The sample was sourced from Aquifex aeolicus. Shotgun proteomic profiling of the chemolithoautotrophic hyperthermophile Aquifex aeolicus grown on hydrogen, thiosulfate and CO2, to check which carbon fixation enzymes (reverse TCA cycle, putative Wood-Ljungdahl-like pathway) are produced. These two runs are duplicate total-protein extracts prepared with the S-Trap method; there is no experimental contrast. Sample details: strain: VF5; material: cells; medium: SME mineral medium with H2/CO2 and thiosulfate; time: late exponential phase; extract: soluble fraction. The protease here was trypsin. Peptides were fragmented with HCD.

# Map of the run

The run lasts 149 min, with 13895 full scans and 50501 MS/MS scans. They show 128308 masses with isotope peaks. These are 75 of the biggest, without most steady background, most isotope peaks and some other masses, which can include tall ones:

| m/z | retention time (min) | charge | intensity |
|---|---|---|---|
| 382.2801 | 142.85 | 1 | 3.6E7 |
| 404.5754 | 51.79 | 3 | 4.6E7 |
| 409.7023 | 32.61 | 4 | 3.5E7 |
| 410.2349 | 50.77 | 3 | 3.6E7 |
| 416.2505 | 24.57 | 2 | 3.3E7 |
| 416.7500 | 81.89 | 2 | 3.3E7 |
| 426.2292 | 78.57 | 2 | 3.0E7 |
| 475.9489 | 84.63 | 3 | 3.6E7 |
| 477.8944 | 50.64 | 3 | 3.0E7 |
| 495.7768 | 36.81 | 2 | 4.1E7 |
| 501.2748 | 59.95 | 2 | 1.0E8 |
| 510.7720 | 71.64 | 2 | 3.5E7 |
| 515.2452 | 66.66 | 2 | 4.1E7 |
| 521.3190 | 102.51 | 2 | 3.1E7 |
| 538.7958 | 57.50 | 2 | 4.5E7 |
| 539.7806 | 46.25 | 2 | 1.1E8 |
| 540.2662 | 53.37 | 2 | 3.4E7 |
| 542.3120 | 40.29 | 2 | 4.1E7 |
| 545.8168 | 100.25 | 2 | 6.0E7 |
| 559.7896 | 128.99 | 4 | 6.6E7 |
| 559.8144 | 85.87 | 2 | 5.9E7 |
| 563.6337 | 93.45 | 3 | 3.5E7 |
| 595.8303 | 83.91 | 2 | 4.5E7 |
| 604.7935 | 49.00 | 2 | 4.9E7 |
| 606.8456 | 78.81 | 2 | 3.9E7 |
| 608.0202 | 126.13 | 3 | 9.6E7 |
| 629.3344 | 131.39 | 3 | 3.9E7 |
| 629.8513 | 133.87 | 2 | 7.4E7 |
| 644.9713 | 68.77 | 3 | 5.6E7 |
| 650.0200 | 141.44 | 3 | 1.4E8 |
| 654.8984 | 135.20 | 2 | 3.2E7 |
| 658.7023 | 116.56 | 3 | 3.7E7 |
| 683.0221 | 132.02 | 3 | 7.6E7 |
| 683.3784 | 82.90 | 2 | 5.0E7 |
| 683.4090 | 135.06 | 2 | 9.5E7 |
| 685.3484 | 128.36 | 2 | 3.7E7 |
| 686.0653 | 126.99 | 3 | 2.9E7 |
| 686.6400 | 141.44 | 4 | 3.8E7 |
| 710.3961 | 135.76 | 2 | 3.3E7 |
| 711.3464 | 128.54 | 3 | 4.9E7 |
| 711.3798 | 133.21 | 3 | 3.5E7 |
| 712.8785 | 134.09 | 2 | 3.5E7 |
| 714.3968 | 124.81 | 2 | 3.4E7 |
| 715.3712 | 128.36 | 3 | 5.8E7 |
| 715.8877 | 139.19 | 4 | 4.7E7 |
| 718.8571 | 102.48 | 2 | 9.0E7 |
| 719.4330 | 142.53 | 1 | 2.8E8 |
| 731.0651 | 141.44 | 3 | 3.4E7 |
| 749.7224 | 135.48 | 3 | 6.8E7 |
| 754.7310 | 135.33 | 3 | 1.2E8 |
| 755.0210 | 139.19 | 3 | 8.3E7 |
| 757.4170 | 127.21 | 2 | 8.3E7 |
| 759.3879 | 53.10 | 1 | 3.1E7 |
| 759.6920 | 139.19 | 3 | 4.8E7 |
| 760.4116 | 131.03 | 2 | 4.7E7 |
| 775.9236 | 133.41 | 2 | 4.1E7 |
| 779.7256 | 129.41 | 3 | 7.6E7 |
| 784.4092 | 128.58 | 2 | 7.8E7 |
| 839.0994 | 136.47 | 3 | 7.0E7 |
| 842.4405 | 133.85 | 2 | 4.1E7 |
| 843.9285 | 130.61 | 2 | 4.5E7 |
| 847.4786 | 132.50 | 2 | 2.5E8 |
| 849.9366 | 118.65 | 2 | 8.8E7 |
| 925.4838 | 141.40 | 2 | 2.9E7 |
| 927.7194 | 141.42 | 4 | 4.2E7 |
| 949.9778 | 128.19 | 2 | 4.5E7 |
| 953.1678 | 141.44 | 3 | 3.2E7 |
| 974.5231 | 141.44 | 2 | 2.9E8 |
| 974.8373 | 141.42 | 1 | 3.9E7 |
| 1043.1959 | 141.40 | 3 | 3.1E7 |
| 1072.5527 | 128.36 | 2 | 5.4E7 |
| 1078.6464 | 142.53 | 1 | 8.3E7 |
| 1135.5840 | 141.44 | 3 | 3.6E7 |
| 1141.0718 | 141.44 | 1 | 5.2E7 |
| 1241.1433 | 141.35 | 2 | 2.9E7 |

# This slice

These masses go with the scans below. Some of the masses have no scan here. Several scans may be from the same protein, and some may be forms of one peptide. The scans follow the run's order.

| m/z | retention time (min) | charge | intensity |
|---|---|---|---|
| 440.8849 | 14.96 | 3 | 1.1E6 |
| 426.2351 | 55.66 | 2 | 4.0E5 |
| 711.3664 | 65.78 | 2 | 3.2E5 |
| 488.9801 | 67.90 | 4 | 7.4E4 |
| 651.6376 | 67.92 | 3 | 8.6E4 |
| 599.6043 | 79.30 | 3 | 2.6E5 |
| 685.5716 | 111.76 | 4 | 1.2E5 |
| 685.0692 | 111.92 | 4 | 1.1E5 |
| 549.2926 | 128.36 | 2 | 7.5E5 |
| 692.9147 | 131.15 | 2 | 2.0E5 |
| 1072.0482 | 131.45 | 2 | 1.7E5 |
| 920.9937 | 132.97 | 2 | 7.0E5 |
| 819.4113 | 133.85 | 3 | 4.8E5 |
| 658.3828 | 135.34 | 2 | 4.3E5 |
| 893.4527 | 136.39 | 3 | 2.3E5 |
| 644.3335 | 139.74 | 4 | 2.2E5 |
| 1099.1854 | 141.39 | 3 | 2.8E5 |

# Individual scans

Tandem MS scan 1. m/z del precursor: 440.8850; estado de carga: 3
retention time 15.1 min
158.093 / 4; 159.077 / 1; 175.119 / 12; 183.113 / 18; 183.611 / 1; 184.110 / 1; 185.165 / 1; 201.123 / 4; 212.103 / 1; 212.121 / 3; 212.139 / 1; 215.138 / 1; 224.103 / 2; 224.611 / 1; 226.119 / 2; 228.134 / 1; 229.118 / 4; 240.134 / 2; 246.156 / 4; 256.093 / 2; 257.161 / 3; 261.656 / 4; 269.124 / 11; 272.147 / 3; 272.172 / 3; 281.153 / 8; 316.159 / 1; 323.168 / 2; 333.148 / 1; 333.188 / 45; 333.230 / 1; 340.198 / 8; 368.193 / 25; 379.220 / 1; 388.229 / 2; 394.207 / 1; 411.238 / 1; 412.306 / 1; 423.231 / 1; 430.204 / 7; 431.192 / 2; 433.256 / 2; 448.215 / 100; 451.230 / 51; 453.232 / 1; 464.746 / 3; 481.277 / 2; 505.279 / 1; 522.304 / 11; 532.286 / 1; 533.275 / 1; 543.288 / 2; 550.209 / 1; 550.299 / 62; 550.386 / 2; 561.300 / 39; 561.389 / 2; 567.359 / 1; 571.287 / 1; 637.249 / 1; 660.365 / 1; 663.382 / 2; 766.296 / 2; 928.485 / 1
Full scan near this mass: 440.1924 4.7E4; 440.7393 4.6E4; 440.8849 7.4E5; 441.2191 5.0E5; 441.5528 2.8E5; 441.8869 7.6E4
Peptide: not identified

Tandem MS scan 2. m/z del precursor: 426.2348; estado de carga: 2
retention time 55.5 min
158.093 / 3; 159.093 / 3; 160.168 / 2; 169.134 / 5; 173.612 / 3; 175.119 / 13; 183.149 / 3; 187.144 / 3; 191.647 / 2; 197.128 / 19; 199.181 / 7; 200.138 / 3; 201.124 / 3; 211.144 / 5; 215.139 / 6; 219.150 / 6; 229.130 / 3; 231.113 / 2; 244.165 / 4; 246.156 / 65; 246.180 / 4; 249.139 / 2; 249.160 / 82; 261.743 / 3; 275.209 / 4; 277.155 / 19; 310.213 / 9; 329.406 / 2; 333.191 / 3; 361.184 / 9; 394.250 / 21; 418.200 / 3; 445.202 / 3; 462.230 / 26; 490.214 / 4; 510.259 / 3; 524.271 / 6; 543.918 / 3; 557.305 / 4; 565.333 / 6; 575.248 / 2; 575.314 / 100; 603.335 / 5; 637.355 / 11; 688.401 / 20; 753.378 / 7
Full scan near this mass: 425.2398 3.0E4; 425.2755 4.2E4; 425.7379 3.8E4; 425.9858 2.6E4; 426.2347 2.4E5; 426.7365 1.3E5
Peptide: YLLTDAR
Certainty: near certain, 99%
Fragment assignments: 158.09 y1-NH3, 175.12 y1, 187.14 int. LT-CO, 197.13 int. LT-H2O, 215.14 int. LT, 229.13 y2-NH3, 246.16 y2, 249.16 a2, 277.16 b2, 361.18 y3, 445.20 y4-NH3, 462.23 y4, 557.31 y5-H2O, 575.31 y5, 688.40 y6

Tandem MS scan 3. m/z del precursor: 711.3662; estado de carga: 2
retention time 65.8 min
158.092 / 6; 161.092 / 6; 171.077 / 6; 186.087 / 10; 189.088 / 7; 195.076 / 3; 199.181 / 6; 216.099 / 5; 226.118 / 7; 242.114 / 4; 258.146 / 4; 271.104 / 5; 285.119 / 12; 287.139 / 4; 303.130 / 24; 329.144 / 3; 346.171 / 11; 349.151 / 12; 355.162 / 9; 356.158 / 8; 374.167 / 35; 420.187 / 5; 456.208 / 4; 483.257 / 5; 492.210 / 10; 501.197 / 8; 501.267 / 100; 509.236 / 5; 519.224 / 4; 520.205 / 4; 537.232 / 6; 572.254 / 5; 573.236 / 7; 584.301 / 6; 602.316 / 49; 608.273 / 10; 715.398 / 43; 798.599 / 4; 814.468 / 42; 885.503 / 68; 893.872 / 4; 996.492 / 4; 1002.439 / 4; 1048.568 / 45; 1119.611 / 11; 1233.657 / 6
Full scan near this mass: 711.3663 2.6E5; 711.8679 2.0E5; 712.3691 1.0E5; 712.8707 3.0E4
Peptide: STNAYAVITPQEK
Certainty: near certain, 99%
Fragment assignments: 158.09 int. NA-CO, 161.09 a2, 171.08 b2-H2O, 186.09 int. NA, 189.09 b2, 216.10 int. TN, 226.12 int. PQ, 258.15 y2-H2O, 285.12 b3-H2O, 303.13 b3, 346.17 a4, 349.15 int. NAY, 355.16 int. PQE, 356.16 b4-H2O, 374.17 b4, 420.19 int. NAYA, 456.21 int. TPQE, 483.26 y4-H2O, 501.27 y4, 509.24 a5, 519.22 b5-H2O, 520.21 b5-NH3, 537.23 b5, 584.30 y5-H2O, 602.32 y5, 608.27 b6, 715.40 y6, 814.47 y7, 885.50 y8, 1048.57 y9, 1119.61 y10, 1233.66 y11

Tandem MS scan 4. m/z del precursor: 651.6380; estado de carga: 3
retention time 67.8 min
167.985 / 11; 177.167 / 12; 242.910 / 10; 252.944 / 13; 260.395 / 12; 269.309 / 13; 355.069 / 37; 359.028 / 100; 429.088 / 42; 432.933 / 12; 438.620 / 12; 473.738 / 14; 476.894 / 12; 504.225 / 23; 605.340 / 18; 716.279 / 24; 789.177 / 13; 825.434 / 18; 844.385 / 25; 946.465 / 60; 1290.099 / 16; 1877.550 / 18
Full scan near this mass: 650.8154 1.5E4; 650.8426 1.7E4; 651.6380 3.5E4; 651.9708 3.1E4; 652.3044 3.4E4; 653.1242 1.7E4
Peptide: REGDEEKYPEDVPFSR
Certainty: very likely, 90%
Fragment assignments: 473.74 y8^2+, 504.23 b8^2+, 605.34 y5, 716.28 b6, 844.39 b7, 946.47 y8

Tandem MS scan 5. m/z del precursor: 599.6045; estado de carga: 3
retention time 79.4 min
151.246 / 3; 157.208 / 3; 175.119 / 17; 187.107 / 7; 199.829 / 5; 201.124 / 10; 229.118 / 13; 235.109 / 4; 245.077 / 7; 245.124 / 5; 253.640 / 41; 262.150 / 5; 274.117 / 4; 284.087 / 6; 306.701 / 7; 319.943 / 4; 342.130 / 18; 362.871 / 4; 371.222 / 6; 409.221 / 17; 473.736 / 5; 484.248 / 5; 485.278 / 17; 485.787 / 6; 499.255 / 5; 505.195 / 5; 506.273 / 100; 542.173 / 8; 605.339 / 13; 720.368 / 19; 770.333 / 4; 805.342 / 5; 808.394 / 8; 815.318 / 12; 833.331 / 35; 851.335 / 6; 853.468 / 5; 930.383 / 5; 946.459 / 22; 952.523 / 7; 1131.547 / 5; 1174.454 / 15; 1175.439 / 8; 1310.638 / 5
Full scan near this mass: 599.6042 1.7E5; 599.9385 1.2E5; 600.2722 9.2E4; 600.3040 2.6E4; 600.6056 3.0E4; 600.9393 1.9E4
Against scan 4, this peptide measures about 156.10 Da lighter. The peaks in common include scan 4's y5, y8 and y8^2+.
Peptide: EGDEEKYPEDVPFSR
Certainty: near certain, 99%
Fragment assignments: 175.12 y1, 235.11 int. FS, 245.08 int. DE, 245.12 y2-NH3, 253.64 y4^2+, 262.15 y2, 284.09 b3-H2O, 342.13 int. PED, 409.22 y3, 473.74 y8^2+, 505.20 int. YPED, 506.27 y4, 542.17 b5-H2O, 605.34 y5, 720.37 y6, 833.33 b7-H2O, 851.34 b7, 930.38 b8-H2O, 946.46 y8, 1174.45 b10-H2O, 1175.44 b10-NH3

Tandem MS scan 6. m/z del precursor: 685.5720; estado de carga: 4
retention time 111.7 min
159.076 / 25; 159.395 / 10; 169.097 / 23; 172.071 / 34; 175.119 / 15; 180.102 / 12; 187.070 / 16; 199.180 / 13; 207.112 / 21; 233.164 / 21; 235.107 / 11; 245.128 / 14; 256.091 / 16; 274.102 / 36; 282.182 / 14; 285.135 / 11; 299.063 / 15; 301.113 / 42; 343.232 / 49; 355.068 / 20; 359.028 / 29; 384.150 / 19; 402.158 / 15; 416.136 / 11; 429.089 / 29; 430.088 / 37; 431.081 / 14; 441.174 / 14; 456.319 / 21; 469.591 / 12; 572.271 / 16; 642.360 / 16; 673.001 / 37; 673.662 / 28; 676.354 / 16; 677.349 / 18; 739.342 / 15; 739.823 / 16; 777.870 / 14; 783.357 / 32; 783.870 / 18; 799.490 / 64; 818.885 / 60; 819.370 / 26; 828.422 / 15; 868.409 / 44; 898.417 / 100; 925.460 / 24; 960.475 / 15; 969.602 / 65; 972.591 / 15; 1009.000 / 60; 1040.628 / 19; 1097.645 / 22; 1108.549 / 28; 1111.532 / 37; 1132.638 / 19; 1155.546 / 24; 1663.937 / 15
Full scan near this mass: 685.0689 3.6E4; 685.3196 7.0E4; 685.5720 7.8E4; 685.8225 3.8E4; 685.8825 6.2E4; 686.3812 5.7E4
Peptide: NGEGESFPAIVASGEHSAVPHWESSR selected as M+2
Certainty: very likely, 90%
Fragment assignments: 172.07 b2, 175.12 y1, 245.13 y2-NH3, 256.09 int. GES-H2O, 274.10 int. GES, 282.18 int. PAI, 301.11 b3, 673.00 y19^3+, 783.36 y14^2+, 818.89 y15^2+, 868.41 y16^2+, 898.42 y7, 960.48 y18^2+, 1009.00 y19^2+, 1155.55 y10

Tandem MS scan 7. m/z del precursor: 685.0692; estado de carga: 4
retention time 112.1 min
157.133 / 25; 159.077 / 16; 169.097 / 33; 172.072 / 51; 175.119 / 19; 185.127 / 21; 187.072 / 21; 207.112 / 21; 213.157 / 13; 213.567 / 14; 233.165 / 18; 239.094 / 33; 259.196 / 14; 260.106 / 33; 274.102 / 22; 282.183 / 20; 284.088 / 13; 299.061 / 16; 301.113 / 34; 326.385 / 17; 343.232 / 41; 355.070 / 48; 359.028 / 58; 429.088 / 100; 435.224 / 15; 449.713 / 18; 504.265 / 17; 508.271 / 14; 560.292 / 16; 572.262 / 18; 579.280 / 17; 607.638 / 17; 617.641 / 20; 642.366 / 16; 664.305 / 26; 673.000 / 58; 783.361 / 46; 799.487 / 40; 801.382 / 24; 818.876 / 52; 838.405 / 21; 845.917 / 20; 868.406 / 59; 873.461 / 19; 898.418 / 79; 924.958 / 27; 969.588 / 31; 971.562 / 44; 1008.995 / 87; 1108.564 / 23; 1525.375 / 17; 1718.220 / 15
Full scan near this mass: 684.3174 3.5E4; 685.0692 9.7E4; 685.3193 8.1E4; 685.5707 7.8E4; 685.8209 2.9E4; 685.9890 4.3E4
Peptide: NGEGESFPAIVASGEHSAVPHWESSR
Certainty: very likely, 90%
Fragment assignments: 172.07 b2, 175.12 y1, 274.10 int. GES, 282.18 int. PAI, 284.09 b3-NH3, 301.11 b3, 449.71 y7^2+, 579.28 y16^3+, 664.31 y5, 673.00 y19^3+, 783.36 y14^2+, 818.88 y15^2+, 868.41 y16^2+, 898.42 y7, 924.96 y17^2+, 1009.00 y19^2+

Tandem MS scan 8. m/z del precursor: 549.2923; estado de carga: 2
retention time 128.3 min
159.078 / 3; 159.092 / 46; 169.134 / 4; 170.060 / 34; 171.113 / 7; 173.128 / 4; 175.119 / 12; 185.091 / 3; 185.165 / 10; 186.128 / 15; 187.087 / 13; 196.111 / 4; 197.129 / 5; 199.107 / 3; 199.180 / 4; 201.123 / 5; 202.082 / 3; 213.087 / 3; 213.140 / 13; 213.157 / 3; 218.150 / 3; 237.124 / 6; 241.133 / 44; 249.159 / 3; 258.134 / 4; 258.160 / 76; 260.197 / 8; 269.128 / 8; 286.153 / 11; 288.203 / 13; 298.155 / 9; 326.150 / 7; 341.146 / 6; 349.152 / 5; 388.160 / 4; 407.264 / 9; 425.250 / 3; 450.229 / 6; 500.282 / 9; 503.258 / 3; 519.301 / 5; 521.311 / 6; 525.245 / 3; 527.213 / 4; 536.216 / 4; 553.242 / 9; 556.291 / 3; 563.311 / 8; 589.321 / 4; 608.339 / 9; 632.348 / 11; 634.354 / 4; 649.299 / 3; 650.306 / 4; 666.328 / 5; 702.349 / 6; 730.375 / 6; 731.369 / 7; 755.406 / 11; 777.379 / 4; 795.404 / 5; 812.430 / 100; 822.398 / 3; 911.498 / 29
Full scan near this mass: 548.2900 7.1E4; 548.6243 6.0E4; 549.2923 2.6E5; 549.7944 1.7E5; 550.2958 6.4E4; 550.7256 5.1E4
Peptide: WVGFSNFLK
Certainty: near certain, 99%
Fragment assignments: 159.09 immonium W, 202.08 int. SN, 258.16 a2, 260.20 y2, 286.15 b2, 349.15 int. FSN, 407.26 y3, 521.31 y4, 608.34 y5, 755.41 y6, 795.40 y7-NH3, 812.43 y7, 911.50 y8

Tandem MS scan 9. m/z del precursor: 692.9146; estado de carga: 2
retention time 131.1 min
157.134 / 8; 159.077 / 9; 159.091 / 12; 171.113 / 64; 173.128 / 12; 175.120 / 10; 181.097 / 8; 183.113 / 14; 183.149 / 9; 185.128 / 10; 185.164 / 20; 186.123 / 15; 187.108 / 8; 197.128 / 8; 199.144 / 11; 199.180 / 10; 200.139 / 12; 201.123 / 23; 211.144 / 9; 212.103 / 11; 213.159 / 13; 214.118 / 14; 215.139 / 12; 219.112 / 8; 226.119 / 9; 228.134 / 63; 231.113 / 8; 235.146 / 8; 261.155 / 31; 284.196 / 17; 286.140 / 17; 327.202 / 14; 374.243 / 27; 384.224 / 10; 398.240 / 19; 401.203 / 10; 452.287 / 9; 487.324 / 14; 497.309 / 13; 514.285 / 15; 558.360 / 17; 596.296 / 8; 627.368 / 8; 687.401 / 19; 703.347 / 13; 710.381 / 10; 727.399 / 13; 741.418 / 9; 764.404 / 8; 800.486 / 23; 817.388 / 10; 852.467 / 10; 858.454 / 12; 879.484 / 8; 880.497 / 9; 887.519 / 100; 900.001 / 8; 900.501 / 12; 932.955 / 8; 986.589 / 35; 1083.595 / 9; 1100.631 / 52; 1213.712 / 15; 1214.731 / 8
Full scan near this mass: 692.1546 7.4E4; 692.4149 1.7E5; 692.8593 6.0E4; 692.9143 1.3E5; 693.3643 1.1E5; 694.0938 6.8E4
Peptide: AVINVSLEAILNK selected as M+1
Certainty: near certain, 99%
Fragment assignments: 157.13 int. AI-CO, 171.11 b2, 173.13 int. SL-CO, 183.11 int. SL-H2O, 185.13 int. AI, 185.16 int. VI-CO, 186.12 int. NV-CO, 187.11 int. VS, 200.14 int. IN-CO, 201.12 int. SL, 213.16 int. VI, 214.12 int. NV, 228.13 int. IN, 261.16 y2, 284.20 b3, 327.20 int. VIN, 374.24 y3, 398.24 b4, 401.20 int. SLEA, 487.32 y4, 497.31 b5, 558.36 y5, 687.40 y6, 800.49 y7, 879.48 b9-H2O, 887.52 y8, 986.59 y9, 1083.60 y10-NH3, 1100.63 y10, 1213.71 y11

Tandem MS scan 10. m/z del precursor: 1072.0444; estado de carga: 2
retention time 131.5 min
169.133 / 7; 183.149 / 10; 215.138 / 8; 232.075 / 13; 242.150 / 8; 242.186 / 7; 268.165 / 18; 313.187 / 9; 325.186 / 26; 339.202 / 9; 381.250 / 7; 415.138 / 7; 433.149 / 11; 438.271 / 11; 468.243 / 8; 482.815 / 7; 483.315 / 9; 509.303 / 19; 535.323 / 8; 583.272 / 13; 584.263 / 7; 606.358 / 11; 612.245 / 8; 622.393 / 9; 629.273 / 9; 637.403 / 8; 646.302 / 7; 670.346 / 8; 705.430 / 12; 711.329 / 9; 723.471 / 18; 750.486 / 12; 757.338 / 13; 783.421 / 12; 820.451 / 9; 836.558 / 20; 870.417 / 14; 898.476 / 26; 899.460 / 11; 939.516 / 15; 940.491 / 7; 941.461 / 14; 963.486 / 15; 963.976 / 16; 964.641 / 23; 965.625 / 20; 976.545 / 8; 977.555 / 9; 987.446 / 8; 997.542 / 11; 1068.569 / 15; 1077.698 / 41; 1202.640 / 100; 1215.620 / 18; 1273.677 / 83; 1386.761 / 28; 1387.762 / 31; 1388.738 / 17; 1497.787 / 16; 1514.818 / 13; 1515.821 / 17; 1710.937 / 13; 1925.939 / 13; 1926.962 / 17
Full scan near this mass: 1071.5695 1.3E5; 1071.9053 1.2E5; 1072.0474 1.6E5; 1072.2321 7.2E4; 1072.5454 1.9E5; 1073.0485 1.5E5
Peptide: AC[Carbamidomethyl]SNPVQIAPEGVDVAQFIK
Certainty: near certain, 99%
Fragment assignments: 232.08 b2, 242.19 y2-H2O, 313.19 int. QIA, 325.19 int. PVQ, 415.14 b4-H2O, 433.15 b4, 438.27 int. PVQI, 535.32 y4, 606.36 y5, 612.25 b6-NH3, 629.27 b6, 705.43 y6, 820.45 y7, 870.42 b8, 976.55 y9, 977.56 y9 M+1, 1202.64 y11, 1273.68 y12, 1386.76 y13, 1387.76 y13 M+1, 1497.79 y14-NH3, 1514.82 y14, 1515.82 y14 M+1, 1710.94 y16

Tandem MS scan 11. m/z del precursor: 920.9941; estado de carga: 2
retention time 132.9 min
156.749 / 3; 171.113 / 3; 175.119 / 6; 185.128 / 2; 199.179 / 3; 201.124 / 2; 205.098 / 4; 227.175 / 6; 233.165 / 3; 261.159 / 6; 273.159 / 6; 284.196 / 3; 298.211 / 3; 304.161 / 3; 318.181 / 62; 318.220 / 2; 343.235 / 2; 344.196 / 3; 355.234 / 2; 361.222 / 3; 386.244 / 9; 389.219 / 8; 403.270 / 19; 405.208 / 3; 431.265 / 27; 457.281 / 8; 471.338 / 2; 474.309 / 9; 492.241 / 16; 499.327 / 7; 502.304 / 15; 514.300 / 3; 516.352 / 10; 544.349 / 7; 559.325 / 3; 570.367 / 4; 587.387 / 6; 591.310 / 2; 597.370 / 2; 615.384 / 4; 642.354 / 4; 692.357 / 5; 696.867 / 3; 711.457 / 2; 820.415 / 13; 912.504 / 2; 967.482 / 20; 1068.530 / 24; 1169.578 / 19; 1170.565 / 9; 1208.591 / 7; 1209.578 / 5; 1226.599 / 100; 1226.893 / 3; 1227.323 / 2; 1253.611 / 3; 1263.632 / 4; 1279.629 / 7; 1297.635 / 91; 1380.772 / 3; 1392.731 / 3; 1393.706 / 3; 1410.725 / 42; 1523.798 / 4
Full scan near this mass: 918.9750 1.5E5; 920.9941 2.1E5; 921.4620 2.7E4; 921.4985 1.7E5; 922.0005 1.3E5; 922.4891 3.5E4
Peptide: unassigned

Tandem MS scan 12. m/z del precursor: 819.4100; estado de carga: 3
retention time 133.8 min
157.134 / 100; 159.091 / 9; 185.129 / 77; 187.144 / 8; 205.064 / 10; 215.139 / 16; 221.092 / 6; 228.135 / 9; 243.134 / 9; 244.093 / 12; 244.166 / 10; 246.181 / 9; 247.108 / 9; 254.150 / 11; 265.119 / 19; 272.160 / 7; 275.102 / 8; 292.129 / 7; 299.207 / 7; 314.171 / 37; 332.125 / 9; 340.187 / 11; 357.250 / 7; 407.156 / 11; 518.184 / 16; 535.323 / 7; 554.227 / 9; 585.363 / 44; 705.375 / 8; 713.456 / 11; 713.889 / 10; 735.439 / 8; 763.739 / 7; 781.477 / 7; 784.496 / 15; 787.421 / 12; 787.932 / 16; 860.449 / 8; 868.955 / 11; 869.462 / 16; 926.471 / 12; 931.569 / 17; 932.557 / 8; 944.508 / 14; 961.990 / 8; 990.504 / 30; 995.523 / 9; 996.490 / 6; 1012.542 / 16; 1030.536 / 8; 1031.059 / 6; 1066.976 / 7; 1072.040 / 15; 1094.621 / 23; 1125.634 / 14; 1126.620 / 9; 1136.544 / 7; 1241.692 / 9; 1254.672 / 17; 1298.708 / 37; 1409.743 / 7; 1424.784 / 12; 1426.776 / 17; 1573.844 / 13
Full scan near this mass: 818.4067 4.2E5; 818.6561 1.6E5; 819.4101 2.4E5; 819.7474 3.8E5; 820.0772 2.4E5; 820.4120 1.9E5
Peptide: ALEYGADYFQGFYFAKPEIVK
Certainty: near certain, 99%
Fragment assignments: 157.13 a2, 185.13 b2, 215.14 int. LE-CO, 221.09 int. YG, 243.13 int. LE, 244.09 int. GAD, 246.18 y2, 292.13 int. YGA, 314.17 b3, 340.19 int. PEI, 407.16 int. YGAD, 554.23 int. DYFQ, 585.36 y5, 705.38 y12-NH3^2+, 713.46 y6, 713.89 y12^2+, 784.50 y7, 787.42 y13^2+, 860.45 y14-NH3^2+, 868.96 y14^2+, 869.46 y14^2+ M+1, 926.47 y15^2+, 931.57 y8, 961.99 y16^2+, 990.50 y17^2+, 1072.04 y18^2+, 1094.62 y9, 1136.54 y19^2+, 1241.69 y10, 1298.71 y11, 1409.74 y12-NH3, 1426.78 y12, 1573.84 y13

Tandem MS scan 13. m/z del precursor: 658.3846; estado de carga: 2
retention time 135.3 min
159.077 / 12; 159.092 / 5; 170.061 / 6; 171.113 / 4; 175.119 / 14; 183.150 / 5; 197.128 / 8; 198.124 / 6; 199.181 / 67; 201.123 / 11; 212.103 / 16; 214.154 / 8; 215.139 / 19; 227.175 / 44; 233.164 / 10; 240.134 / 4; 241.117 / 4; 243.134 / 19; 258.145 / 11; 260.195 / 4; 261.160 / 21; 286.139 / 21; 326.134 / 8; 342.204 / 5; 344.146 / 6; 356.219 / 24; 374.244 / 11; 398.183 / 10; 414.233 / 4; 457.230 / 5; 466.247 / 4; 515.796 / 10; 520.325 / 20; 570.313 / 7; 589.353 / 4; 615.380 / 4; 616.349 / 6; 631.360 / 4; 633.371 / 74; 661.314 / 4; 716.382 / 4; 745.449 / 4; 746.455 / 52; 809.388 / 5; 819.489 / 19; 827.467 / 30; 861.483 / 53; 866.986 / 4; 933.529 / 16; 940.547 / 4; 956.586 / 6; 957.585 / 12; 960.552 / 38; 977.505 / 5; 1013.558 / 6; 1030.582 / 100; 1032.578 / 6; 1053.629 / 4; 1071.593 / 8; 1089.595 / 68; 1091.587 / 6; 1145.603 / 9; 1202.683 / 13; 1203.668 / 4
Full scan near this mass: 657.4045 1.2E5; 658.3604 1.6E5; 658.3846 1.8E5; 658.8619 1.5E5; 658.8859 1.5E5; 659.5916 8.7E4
Peptide: ILEVDIPTFLR
Certainty: near certain, 99%
Fragment assignments: 175.12 y1, 199.18 a2, 215.14 int. LE-CO, 227.18 b2, 243.13 int. LE, 326.13 int. EVD-H2O, 342.20 int. LEV, 344.15 int. EVD, 356.22 b3, 457.23 int. LEVD, 570.31 b5, 616.35 y5-NH3, 633.37 y5, 746.46 y6, 861.48 y7, 960.55 y8, 1071.59 y9-H2O, 1089.60 y9, 1202.68 y10
Probable second peptide in the scan: IFIIPVEDVIR (2+), giving 261.16 b2, 374.24 b3, 827.47 y7, 940.55 y8, 1053.63 y9

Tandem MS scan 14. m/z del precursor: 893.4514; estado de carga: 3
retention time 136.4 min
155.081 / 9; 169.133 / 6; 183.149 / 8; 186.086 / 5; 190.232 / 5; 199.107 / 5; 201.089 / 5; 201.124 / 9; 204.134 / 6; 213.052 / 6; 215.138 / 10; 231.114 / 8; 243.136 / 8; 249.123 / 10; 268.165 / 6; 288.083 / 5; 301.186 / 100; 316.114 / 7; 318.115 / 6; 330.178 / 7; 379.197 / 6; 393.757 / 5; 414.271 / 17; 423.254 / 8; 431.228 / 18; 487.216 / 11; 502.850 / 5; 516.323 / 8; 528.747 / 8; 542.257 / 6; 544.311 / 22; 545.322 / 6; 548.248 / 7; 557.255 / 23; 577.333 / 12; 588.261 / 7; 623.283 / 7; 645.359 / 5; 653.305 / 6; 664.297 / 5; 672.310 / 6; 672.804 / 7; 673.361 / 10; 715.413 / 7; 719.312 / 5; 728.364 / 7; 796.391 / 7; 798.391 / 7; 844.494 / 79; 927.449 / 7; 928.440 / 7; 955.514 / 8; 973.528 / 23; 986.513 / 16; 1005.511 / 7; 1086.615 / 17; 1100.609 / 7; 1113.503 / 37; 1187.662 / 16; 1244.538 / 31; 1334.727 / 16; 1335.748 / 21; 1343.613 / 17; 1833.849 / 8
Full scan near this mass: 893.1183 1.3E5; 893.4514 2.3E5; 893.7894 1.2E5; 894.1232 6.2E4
Peptide: GDDAKTPIEEGMVFTIEPGIYLPGK selected as M+1
Certainty: near certain, 99%
Fragment assignments: 155.08 int. PG, 199.11 int. TP, 204.13 y2, 215.14 int. TI, 231.11 int. MV, 243.14 int. IE, 249.12 int. FT, 268.17 int. PGI, 288.08 b3, 301.19 y3, 316.11 int. EEG, 414.27 y4, 431.23 int. PGIY, 487.22 b5, 528.75 b10^2+, 544.31 int. PGIYL, 548.25 b11-H2O^2+, 557.26 b11^2+, 577.33 y5, 588.26 b6, 672.31 b13^2+, 798.39 b8, 844.49 y8, 927.45 b9, 955.51 y9-H2O, 973.53 y9, 1086.62 y10, 1113.50 b11, 1187.66 y11, 1244.54 b12, 1334.73 y12, 1343.61 b13, 1833.85 b17

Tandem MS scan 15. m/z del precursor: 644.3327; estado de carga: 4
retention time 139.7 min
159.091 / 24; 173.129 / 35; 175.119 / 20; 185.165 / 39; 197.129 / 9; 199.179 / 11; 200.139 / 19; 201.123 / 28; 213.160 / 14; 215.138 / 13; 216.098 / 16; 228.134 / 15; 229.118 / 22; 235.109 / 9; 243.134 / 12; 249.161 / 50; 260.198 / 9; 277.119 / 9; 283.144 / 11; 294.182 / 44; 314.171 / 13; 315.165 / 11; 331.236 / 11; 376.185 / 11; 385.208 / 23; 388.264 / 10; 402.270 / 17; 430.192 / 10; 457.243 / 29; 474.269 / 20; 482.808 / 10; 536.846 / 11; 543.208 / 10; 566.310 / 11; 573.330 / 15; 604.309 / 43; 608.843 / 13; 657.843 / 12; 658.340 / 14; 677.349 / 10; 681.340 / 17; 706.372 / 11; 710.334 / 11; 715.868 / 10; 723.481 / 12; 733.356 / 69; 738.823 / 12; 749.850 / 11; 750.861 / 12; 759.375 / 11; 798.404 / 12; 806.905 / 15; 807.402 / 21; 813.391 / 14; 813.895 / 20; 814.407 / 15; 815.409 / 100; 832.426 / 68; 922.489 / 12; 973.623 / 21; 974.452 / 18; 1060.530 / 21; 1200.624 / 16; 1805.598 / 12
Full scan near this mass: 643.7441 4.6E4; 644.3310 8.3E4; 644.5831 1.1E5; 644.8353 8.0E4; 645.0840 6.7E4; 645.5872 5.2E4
Peptide: LYSSEHKELINLSDIVEFYFK
Certainty: near certain, 98%
Fragment assignments: 249.16 a2, 294.18 y2, 315.17 int. NLS, 376.19 int. VEF, 430.19 int. NLSD, 457.24 y3, 604.31 y4, 657.84 b11^2+, 658.34 b11^2+ M+1, 733.36 y5, 806.91 b14-NH3^2+, 807.40 b14-NH3^2+ M+1, 814.41 y6-H2O, 815.41 b14^2+, 832.43 y6, 974.45 b8, 1060.53 y8, 1200.62 b10

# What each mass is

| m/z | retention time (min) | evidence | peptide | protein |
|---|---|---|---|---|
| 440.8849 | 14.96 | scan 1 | not assigned | - |
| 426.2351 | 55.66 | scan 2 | YLLTDAR | pepQ |
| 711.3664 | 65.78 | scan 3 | STNAYAVITPQEK | pepQ |
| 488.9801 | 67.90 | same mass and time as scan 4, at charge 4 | REGDEEKYPEDVPFSR | HDOD domain-containing protein (O66775) |
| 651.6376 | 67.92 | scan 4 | REGDEEKYPEDVPFSR | HDOD domain-containing protein (O66775) |
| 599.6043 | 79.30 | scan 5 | EGDEEKYPEDVPFSR | HDOD domain-containing protein (O66775) |
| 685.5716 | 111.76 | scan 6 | NGEGESFPAIVASGEHSAVPHWESSR selected as M+2 | pepQ |
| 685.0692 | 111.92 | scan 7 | NGEGESFPAIVASGEHSAVPHWESSR | pepQ |
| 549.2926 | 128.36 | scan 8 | WVGFSNFLK | pepQ |
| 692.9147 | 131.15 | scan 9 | AVINVSLEAILNK selected as M+1 | HDOD domain-containing protein (O66775) |
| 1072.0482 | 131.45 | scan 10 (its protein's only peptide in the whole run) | AC[Carbamidomethyl]SNPVQIAPEGVDVAQFIK | aq_1806 (rests on one peptide) |
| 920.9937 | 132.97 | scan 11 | not assigned | - |
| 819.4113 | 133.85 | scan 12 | ALEYGADYFQGFYFAKPEIVK | HDOD domain-containing protein (O66775) |
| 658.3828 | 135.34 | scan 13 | ILEVDIPTFLR | HDOD domain-containing protein (O66775) |
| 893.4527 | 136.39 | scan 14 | GDDAKTPIEEGMVFTIEPGIYLPGK selected as M+1 | pepQ |
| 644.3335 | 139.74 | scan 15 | LYSSEHKELINLSDIVEFYFK | HDOD domain-containing protein (O66775) |
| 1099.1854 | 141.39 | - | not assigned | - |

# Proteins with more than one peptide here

- Scans 2, 3, 6, 7, 8 and 14: 5 peptides of Xaa-pro dipeptidase (pepQ, O67493). These scans cover residues 34-53, 112-120, 173-198 and 301-325 of its 354 residues.
- Scans 4, 5, 9, 12, 13 and 15: 6 peptides of HDOD domain-containing protein (aq_478, O66775). These scans cover residues 26-41, 64-76, 125-145, 176-196 and 326-336 of its 411 residues.